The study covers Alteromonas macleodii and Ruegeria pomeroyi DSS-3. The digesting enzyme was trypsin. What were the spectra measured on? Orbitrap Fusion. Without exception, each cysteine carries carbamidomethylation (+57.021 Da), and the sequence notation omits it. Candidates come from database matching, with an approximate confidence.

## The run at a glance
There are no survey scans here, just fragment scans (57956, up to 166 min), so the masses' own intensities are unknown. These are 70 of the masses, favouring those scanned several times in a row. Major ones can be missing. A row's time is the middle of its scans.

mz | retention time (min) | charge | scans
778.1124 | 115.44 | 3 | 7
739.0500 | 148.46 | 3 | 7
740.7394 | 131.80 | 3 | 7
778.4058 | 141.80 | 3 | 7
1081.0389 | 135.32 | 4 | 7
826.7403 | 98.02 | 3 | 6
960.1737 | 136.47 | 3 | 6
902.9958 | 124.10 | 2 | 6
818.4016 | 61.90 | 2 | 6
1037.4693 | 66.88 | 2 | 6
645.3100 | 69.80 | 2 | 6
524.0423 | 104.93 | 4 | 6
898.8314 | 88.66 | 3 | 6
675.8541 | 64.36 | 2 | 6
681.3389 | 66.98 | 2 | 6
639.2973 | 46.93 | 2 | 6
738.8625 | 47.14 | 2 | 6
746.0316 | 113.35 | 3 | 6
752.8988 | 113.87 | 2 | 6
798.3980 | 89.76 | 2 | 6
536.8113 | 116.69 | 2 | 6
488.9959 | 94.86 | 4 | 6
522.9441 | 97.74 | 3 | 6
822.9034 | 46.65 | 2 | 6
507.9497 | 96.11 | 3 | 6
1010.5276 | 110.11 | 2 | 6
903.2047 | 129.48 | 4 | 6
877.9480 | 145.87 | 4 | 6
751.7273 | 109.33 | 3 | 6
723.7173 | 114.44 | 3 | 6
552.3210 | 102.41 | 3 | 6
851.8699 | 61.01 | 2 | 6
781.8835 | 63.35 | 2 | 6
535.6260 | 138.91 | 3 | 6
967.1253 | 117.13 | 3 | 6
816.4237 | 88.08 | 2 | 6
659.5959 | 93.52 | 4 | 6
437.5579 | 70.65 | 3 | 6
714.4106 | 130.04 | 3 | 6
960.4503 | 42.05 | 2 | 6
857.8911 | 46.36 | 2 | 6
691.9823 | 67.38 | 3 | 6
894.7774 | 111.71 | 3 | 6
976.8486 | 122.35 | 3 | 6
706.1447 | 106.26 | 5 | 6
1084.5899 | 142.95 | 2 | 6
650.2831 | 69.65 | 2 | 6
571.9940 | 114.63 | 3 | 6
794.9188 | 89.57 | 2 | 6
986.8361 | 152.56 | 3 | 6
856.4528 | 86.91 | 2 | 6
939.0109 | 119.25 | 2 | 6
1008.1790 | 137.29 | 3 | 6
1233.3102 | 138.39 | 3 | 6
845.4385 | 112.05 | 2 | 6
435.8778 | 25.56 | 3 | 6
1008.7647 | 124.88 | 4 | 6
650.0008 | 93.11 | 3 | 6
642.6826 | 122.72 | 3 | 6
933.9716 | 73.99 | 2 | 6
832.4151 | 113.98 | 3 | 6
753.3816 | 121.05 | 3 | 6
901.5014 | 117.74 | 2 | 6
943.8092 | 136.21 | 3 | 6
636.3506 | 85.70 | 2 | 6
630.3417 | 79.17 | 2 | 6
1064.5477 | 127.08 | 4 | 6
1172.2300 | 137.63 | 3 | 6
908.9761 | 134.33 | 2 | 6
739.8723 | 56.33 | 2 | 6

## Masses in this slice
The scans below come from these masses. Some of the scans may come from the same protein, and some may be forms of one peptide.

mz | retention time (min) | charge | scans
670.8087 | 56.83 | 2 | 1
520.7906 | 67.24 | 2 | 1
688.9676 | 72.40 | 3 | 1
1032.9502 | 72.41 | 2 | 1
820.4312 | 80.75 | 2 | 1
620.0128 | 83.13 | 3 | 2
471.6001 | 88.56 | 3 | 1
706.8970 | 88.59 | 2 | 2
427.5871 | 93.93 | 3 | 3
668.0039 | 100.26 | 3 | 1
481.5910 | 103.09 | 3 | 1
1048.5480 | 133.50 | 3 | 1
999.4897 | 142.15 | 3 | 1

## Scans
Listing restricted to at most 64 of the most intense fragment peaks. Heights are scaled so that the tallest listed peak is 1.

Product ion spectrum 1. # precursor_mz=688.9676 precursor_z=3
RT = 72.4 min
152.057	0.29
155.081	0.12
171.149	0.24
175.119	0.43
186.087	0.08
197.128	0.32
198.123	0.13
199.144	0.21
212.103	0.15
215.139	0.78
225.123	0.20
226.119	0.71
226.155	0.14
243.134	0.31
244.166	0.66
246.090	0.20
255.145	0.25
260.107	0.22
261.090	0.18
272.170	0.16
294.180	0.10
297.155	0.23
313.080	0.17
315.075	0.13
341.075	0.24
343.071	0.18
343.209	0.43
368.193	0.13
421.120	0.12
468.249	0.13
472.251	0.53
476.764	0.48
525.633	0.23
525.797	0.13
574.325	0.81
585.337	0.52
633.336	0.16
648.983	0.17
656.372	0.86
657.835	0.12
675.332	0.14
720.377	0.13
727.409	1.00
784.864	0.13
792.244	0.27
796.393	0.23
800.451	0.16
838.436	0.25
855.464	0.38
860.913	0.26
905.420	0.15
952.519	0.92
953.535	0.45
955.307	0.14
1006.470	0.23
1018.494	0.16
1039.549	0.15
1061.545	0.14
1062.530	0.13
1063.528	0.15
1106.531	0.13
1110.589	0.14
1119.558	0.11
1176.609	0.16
Hits:
#1 MECCGPGYASPQAAIEAPR [high]
Fragment annotation: 155.081 (internal GP); 175.119 (y1); 198.123 (internal PQ-CO); 212.103 (internal GPG); 215.139 (internal IE-CO); 225.123 (internal IE-H2O); 226.119 (internal PQ); 243.134 (internal IE); 255.145 (y2-NH3); 261.090 (b2); 272.170 (y2); 297.155 (internal PQA); 343.209 (y3); 368.193 (internal PQAA); 421.120 (b3); 468.249 (y9-NH3 2+); 472.251 (y4); 476.764 (y9 2+); 585.337 (y5); 656.372 (y6); 727.409 (y7); 792.244 (b7); 838.436 (y8-NH3); 855.464 (y8); 952.519 (y9); 955.307 (b8); 1039.549 (y10); 1110.589 (y11)

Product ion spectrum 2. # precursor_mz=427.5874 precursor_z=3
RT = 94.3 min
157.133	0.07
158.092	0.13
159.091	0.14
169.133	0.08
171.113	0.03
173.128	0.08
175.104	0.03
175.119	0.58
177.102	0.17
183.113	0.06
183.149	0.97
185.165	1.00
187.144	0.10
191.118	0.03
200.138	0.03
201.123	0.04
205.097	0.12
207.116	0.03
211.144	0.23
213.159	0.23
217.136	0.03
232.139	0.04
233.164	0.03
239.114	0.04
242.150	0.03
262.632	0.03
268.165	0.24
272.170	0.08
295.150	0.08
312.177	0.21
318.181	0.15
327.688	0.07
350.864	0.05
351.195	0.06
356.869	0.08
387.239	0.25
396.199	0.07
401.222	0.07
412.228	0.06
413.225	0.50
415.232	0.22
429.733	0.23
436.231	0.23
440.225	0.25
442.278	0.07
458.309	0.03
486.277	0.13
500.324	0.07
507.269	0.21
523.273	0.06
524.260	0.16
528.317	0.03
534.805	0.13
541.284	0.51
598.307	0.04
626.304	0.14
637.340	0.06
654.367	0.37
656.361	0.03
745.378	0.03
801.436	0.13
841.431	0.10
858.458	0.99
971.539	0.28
Hits:
#1 LVPLGFLQTHR [high]
Fragment annotation: 158.092 (y1-NH3); 171.113 (internal LG); 175.119 (y1); 177.102 (internal GF-CO); 183.149 (internal PL-CO); 185.165 (a2); 205.097 (internal GF); 207.116 (y3 2+); 211.144 (internal PL); 213.159 (b2); 239.114 (internal TH); 242.150 (internal LQ); 262.632 (y4-NH3 2+); 268.165 (internal PLG); 295.150 (y2-NH3); 312.177 (y2); 318.181 (internal LGF); 327.688 (y5 2+); 356.869 (y9 3+); 396.199 (y3-NH3); 401.222 (y6 2+); 413.225 (y3); 415.232 (internal PLGF); 429.733 (y7 2+); 486.277 (y8 2+); 523.273 (y4-H2O); 524.260 (y4-NH3); 528.317 (internal PLGFL); 534.805 (y9 2+); 541.284 (y4); 637.340 (y5-NH3); 654.367 (y5); 801.436 (y6); 841.431 (y7-NH3); 858.458 (y7); 971.539 (y8)

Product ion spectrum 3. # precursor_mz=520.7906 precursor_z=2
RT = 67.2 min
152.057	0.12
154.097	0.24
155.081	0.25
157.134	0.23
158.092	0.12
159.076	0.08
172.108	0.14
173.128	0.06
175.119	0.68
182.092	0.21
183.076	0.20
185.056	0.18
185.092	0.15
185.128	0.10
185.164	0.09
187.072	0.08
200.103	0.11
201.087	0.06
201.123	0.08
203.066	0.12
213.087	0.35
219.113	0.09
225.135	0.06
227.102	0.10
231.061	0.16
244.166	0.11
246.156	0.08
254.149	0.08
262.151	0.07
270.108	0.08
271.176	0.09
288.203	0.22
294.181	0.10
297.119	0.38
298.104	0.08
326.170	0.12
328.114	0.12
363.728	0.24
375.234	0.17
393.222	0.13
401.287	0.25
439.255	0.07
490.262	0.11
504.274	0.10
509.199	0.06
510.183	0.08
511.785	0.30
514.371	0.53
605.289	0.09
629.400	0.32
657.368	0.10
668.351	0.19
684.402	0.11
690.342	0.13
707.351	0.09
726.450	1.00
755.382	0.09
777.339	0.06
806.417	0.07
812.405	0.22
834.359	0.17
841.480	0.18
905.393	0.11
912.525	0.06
Hits:
#1 QADPDLIIR [high]
Fragment annotation: 158.092 (y1-NH3); 159.076 (internal AD-CO); 172.108 (a2); 175.119 (y1); 182.092 (b2-H2O); 183.076 (b2-NH3); 185.092 (internal DP-CO); 187.072 (internal AD); 200.103 (b2); 213.087 (internal DP); 271.176 (y2-NH3); 288.203 (y2); 297.119 (b3-H2O); 298.104 (b3-NH3); 326.170 (internal PDL); 328.114 (internal DPD); 363.728 (y6 2+); 401.287 (y3); 439.255 (internal PDLI); 509.199 (b5-H2O); 510.183 (b5-NH3); 511.785 (p-H2O 2+); 514.371 (y4); 629.400 (y5); 726.450 (y6); 841.480 (y7)
Likely co-fragmented peptide: DDGSFQFAR, charge 2, m/z 521.73; its peaks: 231.061 (b2); 246.156 (y2); 393.222 (y3); 668.351 (y5); 755.382 (y6); 812.405 (y7)

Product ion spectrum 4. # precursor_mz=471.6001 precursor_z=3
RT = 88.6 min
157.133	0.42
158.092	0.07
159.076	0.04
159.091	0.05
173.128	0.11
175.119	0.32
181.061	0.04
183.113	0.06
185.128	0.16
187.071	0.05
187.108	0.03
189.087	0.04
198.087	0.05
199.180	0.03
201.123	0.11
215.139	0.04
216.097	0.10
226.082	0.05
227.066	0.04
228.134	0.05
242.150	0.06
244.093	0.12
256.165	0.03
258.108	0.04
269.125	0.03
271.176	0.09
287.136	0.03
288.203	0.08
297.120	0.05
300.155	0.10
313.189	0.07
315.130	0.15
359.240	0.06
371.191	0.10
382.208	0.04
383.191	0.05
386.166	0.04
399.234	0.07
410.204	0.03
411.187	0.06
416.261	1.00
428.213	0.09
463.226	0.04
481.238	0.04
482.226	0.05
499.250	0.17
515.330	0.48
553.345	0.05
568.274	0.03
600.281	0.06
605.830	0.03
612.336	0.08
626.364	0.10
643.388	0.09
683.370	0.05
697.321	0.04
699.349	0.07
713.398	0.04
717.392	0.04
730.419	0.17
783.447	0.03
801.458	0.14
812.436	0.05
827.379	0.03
Hits:
#1 AIQDALASQVGAIR [high]
Fragment annotation: 157.133 (a2); 158.092 (y1-NH3); 159.076 (internal AS); 175.119 (y1); 185.128 (b2); 187.071 (internal DA); 198.087 (internal SQ-H2O); 216.097 (internal SQ); 228.134 (internal QV); 242.150 (internal IQ); 244.093 (internal QD); 256.165 (internal ALA); 269.125 (internal ASQ-H2O); 271.176 (y2-NH3); 287.136 (internal ASQ); 288.203 (y2); 300.155 (internal DAL); 313.189 (b3); 315.130 (internal QDA); 359.240 (y3); 371.191 (internal DALA); 399.234 (y4-NH3); 410.204 (b4-H2O); 411.187 (b4-NH3); 416.261 (y4); 428.213 (b4); 481.238 (b5-H2O); 482.226 (b5-NH3); 499.250 (b5); 515.330 (y5); 605.830 (y12-H2O 2+); 612.336 (b6); 626.364 (y6-NH3); 643.388 (y6); 683.370 (b7); 713.398 (y7-NH3); 730.419 (y7); 783.447 (y8-H2O); 801.458 (y8)

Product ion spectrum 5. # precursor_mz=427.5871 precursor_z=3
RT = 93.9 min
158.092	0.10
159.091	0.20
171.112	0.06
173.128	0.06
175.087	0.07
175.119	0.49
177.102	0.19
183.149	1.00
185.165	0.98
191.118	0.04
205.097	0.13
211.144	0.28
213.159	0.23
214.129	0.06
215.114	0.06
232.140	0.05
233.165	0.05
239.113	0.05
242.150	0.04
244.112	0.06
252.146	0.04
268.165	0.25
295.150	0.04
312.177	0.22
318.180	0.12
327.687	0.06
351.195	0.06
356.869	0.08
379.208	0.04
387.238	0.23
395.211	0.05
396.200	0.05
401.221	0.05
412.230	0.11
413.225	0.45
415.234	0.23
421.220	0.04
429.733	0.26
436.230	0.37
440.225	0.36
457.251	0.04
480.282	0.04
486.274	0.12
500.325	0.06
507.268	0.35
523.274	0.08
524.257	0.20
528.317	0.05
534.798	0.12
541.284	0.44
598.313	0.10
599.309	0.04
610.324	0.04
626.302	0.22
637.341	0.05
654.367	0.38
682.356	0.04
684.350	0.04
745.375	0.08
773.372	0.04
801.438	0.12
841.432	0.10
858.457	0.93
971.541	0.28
Same precursor as scan 2 and at about the same time. Recurring here: that scan's y6, y6 2+, y7, y7 2+, y8, y8 2+, y9 2+ and y9 3+.
Hits:
#1 LVPLGFLQTHR [high]
Fragment annotation: 158.092 (y1-NH3); 171.112 (internal LG); 175.119 (y1); 177.102 (internal GF-CO); 183.149 (internal PL-CO); 185.165 (a2); 205.097 (internal GF); 211.144 (internal PL); 213.159 (b2); 239.113 (internal TH); 242.150 (internal LQ); 268.165 (internal PLG); 295.150 (y2-NH3); 312.177 (y2); 318.180 (internal LGF); 327.687 (y5 2+); 356.869 (y9 3+); 395.211 (y3-H2O); 396.200 (y3-NH3); 401.221 (y6 2+); 413.225 (y3); 415.234 (internal PLGF); 421.220 (y7-NH3 2+); 429.733 (y7 2+); 486.274 (y8 2+); 523.274 (y4-H2O); 524.257 (y4-NH3); 528.317 (internal PLGFL); 534.798 (y9 2+); 541.284 (y4); 637.341 (y5-NH3); 654.367 (y5); 801.438 (y6); 841.432 (y7-NH3); 858.457 (y7); 971.541 (y8)
Likely co-fragmented peptide: RGPEWFAGFGR, charge 3, m/z 427.22; its peaks: 214.129 (b2); 232.140 (y2); 379.208 (y3); 436.230 (y4); 440.225 (b4); 507.268 (y5); 626.302 (b5); 773.372 (b6)

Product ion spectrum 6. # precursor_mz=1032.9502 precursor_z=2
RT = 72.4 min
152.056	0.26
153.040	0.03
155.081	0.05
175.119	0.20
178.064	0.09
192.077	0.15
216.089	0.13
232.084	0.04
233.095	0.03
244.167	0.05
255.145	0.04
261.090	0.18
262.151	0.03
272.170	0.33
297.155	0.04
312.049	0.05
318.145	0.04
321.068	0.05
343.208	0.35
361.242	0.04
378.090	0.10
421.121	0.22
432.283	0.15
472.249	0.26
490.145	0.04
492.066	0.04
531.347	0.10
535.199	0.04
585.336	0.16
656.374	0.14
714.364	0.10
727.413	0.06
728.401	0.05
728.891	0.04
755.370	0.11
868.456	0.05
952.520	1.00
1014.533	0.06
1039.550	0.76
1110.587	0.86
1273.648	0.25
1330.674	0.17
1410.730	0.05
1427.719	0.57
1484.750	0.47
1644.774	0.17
The same neutral mass as scan 1, at another charge and at about the same time. Shared peaks include scan 1's y3, y4, y5, y6, y7, y9, y10 and y11.
Hits:
#1 MECCGPGYASPQAAIEAPR [high]
Fragment annotation: 155.081 (internal GP); 175.119 (y1); 233.095 (a2); 255.145 (y2-NH3); 261.090 (b2); 272.170 (y2); 297.155 (internal PQA); 318.145 (internal PGY); 321.068 (internal CC); 343.208 (y3); 378.090 (internal CCG); 421.121 (b3); 472.249 (y4); 585.336 (y5); 656.374 (y6); 714.364 (y14 2+); 727.413 (y7); 952.520 (y9); 1039.550 (y10); 1110.587 (y11); 1273.648 (y12); 1330.674 (y13); 1427.719 (y14); 1484.750 (y15); 1644.774 (y16)

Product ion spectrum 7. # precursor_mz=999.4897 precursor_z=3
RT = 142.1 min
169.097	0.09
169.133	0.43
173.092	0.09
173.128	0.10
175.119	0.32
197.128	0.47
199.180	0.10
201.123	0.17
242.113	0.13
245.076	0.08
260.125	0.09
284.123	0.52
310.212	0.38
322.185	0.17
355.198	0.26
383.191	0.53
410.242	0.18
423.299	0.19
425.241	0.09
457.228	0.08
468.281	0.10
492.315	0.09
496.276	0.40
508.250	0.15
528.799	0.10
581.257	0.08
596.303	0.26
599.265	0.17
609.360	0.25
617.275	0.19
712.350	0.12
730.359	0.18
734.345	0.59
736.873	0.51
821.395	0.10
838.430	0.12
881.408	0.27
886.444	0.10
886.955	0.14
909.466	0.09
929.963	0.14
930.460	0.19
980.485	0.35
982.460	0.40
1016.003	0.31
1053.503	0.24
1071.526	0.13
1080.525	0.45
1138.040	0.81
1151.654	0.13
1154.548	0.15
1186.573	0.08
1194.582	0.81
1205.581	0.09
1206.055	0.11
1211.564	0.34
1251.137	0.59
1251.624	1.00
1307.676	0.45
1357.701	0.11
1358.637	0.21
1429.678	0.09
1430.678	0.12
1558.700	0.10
Hits:
#1 TASIEDIPALQADLEAFGTATFPEGEFR [high]
Fragment annotation: 173.092 (b2); 175.119 (y1); 242.113 (b3-H2O); 260.125 (b3); 284.123 (internal PEG); 322.185 (y2); 355.198 (b4-H2O); 410.242 (internal PALQ); 508.250 (y4); 596.303 (internal PALQAD); 599.265 (b6-H2O); 617.275 (b6); 712.350 (b7-H2O); 730.359 (b7); 734.345 (y6); 881.408 (y7); 982.460 (y8); 1053.503 (y9); 1154.548 (y10); 1211.564 (y11); 1358.637 (y12); 1429.678 (y13); 1430.678 (y13 13C); 1558.700 (y14)

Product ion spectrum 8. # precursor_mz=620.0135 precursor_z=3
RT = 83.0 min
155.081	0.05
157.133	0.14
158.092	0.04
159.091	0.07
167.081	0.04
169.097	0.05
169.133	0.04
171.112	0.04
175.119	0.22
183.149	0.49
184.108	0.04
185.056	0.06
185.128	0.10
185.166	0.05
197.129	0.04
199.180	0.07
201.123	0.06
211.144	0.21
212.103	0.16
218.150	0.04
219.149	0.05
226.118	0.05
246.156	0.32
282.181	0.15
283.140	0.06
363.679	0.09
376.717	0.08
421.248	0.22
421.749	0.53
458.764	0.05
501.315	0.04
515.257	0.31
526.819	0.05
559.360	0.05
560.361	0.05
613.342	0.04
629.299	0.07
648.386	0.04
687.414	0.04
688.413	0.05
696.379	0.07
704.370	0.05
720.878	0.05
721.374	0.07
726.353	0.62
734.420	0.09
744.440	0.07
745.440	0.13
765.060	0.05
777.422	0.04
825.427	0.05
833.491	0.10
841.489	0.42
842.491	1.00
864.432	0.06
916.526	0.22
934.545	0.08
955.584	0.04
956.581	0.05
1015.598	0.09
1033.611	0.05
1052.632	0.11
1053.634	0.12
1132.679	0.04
Hits:
#1 VLVDHGLVTVVPNPGDAR [high]
Fragment annotation: 158.092 (y1-NH3); 175.119 (y1); 185.166 (a2); 246.156 (y2); 363.679 (y7 2+); 458.764 (b9-H2O 2+); 515.257 (y5); 629.299 (y6); 726.353 (y7); 734.420 (b7); 825.427 (y8); 833.491 (b8); 916.526 (b9-H2O); 934.545 (b9); 1015.598 (b10-H2O); 1033.611 (b10); 1132.679 (b11)

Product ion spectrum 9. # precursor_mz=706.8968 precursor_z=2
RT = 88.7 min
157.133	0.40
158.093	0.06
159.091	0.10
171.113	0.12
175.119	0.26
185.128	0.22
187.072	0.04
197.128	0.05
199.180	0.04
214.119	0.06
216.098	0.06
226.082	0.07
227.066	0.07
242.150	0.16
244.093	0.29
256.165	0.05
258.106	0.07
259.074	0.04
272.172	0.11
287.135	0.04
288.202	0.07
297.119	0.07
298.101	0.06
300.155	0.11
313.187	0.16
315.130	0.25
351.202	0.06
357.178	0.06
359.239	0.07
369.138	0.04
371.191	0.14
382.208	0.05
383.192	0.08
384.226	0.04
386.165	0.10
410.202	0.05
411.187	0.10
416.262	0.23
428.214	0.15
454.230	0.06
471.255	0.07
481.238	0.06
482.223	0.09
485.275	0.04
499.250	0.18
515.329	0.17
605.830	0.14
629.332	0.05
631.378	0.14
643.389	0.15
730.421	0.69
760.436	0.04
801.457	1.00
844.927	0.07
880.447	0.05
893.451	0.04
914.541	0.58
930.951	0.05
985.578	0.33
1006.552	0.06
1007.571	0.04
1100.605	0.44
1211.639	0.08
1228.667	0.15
The same neutral mass as scan 4, in a different charge state and at about the same time. Shared peaks include that scan's y1, y2, y3, y4, y5, y6, y7 and y8.
Hits:
#1 AIQDALASQVGAIR [high]
Fragment annotation: 157.133 (a2); 158.093 (y1-NH3); 175.119 (y1); 185.128 (b2); 187.072 (internal DA); 216.098 (internal SQ); 242.150 (internal IQ); 244.093 (internal QD); 256.165 (internal ALA); 287.135 (internal ASQ); 288.202 (y2); 300.155 (internal DAL); 313.187 (b3); 315.130 (internal QDA); 357.178 (internal IQD); 359.239 (y3); 371.191 (internal DALA); 410.202 (b4-H2O); 411.187 (b4-NH3); 416.262 (y4); 428.214 (b4); 471.255 (a5); 481.238 (b5-H2O); 482.223 (b5-NH3); 499.250 (b5); 515.329 (y5); 605.830 (y12-H2O 2+); 643.389 (y6); 730.421 (y7); 801.457 (y8); 880.447 (b9-H2O); 914.541 (y9); 985.578 (y10); 1100.605 (y11); 1211.639 (y12-NH3); 1228.667 (y12)

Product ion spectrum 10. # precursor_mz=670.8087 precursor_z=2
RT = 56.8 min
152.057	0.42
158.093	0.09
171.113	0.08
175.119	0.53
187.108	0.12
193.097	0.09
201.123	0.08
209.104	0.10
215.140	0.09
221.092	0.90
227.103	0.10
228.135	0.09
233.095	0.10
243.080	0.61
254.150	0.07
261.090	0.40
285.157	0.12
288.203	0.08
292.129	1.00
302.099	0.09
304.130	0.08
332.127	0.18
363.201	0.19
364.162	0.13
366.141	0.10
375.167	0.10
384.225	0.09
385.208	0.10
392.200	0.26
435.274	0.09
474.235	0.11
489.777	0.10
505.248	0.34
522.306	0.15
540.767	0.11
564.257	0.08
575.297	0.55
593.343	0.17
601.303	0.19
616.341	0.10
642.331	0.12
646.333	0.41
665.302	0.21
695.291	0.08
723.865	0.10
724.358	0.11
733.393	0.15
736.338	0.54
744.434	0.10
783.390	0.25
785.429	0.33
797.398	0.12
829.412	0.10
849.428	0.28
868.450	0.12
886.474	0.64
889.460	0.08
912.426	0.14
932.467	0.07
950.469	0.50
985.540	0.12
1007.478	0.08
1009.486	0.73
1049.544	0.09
Hits:
#1 (ac)-SMAPEHAPTMAR [high]
Fragment annotation: 158.093 (y1-NH3); 175.119 (y1); 233.095 (a2); 243.080 (b2-H2O); 261.090 (b2); 304.130 (a3); 332.127 (b3); 364.162 (internal PEH); 392.200 (y7 2+); 505.248 (y9 2+); 540.767 (y10 2+); 575.297 (y5); 646.333 (y6); 783.390 (y7); 912.426 (y8); 1009.486 (y9)

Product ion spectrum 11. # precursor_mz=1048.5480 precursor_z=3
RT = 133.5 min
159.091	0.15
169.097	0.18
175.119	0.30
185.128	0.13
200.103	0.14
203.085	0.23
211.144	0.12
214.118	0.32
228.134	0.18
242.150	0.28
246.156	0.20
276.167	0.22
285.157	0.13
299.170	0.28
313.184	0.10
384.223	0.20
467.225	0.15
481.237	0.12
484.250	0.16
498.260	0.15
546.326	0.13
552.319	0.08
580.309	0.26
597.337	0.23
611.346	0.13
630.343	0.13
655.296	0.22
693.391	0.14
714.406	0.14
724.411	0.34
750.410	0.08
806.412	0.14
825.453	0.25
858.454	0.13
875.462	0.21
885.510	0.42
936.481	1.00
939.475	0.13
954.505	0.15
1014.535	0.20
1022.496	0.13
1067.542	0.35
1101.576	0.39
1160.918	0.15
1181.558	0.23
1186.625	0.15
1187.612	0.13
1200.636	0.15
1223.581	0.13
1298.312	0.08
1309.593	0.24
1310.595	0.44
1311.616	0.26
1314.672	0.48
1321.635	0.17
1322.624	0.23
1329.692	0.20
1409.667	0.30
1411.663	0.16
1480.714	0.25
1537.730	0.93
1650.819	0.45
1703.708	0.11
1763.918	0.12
Hits:
#1 QAVIATQYPGATAEQVALEVSEPLESAIQK via the M+2 peak [fairly high]
Fragment annotation: 200.103 (b2); 299.170 (b3); 546.326 (y5); 875.462 (b8); 885.510 (y8); 954.505 (b9-H2O); 1014.535 (y9); 1101.576 (y10); 1200.636 (y11); 1329.692 (y12)

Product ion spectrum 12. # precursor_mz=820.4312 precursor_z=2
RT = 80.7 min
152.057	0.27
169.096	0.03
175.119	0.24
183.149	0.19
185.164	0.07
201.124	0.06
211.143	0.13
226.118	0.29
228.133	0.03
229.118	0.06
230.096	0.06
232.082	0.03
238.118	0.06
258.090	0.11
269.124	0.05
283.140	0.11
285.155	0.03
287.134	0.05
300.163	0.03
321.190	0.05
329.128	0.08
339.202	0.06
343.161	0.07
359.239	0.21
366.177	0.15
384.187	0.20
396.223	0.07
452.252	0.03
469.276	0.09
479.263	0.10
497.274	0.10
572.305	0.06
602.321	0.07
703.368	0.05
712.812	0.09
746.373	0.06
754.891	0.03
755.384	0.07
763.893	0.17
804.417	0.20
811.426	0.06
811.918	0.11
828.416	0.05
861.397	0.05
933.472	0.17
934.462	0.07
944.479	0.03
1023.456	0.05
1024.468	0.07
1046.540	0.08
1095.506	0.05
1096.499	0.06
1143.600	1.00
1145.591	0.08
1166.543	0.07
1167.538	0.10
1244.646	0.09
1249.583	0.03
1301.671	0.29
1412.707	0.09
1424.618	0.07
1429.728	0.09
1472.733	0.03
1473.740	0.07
Hits:
#1 LPQGTPIETTAGDLAR [fairly high]
Fragment annotation: 175.119 (y1); 183.149 (a2); 201.124 (internal DL-CO); 211.143 (b2); 226.118 (internal PQ); 229.118 (internal DL); 269.124 (internal QGT-H2O); 283.140 (internal PQG); 287.134 (internal QGT); 321.190 (b3-H2O); 339.202 (b3); 359.239 (y3); 384.187 (internal PQGT); 396.223 (b4); 469.276 (a5); 479.263 (b5-H2O); 497.274 (b5); 572.305 (y11 2+); 602.321 (y6); 703.368 (y7); 754.891 (y15-H2O 2+); 755.384 (y15-NH3 2+); 763.893 (y15 2+); 804.417 (y8); 811.426 (p-H2O 2+); 811.918 (p-NH3 2+); 933.472 (y9); 1046.540 (y10); 1143.600 (y11); 1244.646 (y12); 1301.671 (y13); 1412.707 (y14-NH3); 1429.728 (y14)

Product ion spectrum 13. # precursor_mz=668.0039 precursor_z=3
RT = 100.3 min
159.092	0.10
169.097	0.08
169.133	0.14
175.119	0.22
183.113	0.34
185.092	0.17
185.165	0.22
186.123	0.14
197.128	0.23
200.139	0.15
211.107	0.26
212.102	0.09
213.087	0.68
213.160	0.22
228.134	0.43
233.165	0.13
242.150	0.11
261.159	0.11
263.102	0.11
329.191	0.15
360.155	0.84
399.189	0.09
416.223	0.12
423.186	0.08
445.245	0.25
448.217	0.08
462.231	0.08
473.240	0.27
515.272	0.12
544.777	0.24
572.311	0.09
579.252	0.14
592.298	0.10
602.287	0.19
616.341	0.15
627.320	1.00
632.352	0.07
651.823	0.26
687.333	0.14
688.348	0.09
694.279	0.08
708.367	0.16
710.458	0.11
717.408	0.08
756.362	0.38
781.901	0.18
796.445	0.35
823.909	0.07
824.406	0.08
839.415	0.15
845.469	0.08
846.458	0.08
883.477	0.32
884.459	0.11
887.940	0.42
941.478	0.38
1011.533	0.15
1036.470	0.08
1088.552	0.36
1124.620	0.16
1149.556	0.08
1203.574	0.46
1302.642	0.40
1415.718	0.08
Hits:
#1 INPDFIVDFGKEPNGPSR [high]
Fragment annotation: 175.119 (y1); 185.092 (internal PS); 185.165 (internal IV-CO); 186.123 (internal GK); 200.139 (a2); 211.107 (b2-NH3); 212.102 (internal NP); 213.087 (internal PD); 213.160 (internal IV); 228.134 (b2); 233.165 (internal FI-CO); 261.159 (internal FI); 263.102 (internal DF); 360.155 (internal PDF); 416.223 (y4); 423.186 (b4-NH3); 448.217 (internal DFGK); 462.231 (internal FGKE); 473.240 (internal PDFI); 544.777 (y10 2+); 572.311 (internal PDFIV); 592.298 (y16 3+); 602.287 (y11 2+); 627.320 (y6); 651.823 (y12 2+); 687.333 (internal PDFIVD); 688.348 (b12 2+); 708.367 (y13 2+); 756.362 (y7); 781.901 (y14 2+); 839.415 (y15 2+); 884.459 (y8); 887.940 (y16 2+); 941.478 (y9); 1088.552 (y10); 1203.574 (y11); 1302.642 (y12); 1415.718 (y13)

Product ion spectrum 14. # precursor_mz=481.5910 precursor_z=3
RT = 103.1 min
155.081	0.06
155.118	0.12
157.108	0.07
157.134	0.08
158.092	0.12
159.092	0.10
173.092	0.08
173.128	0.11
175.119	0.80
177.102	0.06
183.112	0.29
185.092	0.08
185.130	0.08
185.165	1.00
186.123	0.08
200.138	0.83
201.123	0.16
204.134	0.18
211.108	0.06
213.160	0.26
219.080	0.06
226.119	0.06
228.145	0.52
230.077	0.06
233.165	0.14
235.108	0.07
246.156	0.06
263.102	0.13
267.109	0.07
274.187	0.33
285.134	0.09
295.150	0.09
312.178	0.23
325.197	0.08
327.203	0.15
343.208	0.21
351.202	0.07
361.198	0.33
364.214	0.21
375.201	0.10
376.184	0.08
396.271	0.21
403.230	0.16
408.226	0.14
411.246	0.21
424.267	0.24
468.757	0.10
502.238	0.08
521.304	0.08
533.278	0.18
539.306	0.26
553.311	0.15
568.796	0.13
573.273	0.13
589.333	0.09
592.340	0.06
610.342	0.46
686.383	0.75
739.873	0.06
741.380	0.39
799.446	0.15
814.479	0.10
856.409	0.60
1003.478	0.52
Hits:
#1 VINLFDMAQVHR [high]
Fragment annotation: 157.108 (y1-H2O); 158.092 (y1-NH3); 175.119 (y1); 185.165 (a2); 213.160 (b2); 295.150 (y2-NH3); 312.178 (y2); 327.203 (b3); 375.201 (internal NLF); 376.184 (internal LFD); 411.246 (y3); 502.238 (y8 2+); 539.306 (y4); 610.342 (y5); 741.380 (y6); 856.409 (y7); 1003.478 (y8)
Likely co-fragmented peptide: RAPVEVFHEALDNIKPSVEVR, charge 5, m/z 481.86; its peaks: 228.145 (b2); 274.187 (y2); 325.197 (b3); 403.230 (y3); 424.267 (b4); 553.311 (b5); 589.333 (y5); 686.383 (y6); 799.446 (b7); 814.479 (y7)

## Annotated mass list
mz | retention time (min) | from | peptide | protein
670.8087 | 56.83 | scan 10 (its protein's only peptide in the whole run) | (ac)-SMAPEHAPTMAR | Branched-chain amino acid ABC transporter, permease protein (Q5LM56) (rests on one peptide)
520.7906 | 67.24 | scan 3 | QADPDLIIR | Transporter, AcrB/AcrD/AcrF family (Q5LUY1)
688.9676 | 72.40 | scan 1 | MECCGPGYASPQAAIEAPR | Selenium-binding protein, putative (Q5LQV6)
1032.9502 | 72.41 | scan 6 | MECCGPGYASPQAAIEAPR | Selenium-binding protein, putative (Q5LQV6)
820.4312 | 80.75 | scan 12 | LPQGTPIETTAGDLAR | Transporter, AcrB/AcrD/AcrF family (Q5LUY1)
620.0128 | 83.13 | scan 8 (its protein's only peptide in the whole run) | VLVDHGLVTVVPNPGDAR | Transcriptional regulator, MarR family (Q5LTM9) (rests on one peptide)
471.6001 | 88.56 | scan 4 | AIQDALASQVGAIR | coxC
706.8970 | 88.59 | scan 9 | AIQDALASQVGAIR | coxC
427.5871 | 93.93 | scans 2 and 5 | LVPLGFLQTHR | coxC
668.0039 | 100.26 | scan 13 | INPDFIVDFGKEPNGPSR | Selenium-binding protein, putative (Q5LQV6)
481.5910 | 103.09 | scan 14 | VINLFDMAQVHR | Transporter, AcrB/AcrD/AcrF family (Q5LUY1)
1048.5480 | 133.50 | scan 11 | QAVIATQYPGATAEQVALEVSEPLESAIQK via the M+2 peak | Transporter, AcrB/AcrD/AcrF family (Q5LUY1)
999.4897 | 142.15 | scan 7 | TASIEDIPALQADLEAFGTATFPEGEFR | Transporter, AcrB/AcrD/AcrF family (Q5LUY1)

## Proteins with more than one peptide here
- Scans 1, 6 and 13: 2 peptides of Selenium-binding protein, putative (SPO2378, Q5LQV6). These scans cover residues 1-19 and 415-432 of its 449 residues.
- Scans 2, 4, 5 and 9: 2 peptides of Carbon monoxide dehydrogenase operon C protein (coxC, Q5LQT6). These scans cover residues 308-318 and 358-371 of its 373 residues.
- Scans 3, 7, 11, 12 and 14: 5 peptides of Transporter, AcrB/AcrD/AcrF family (SPO0921, Q5LUY1). These scans cover residues 44-73, 252-263, 266-274, 559-574 and 619-646 of its 1010 residues.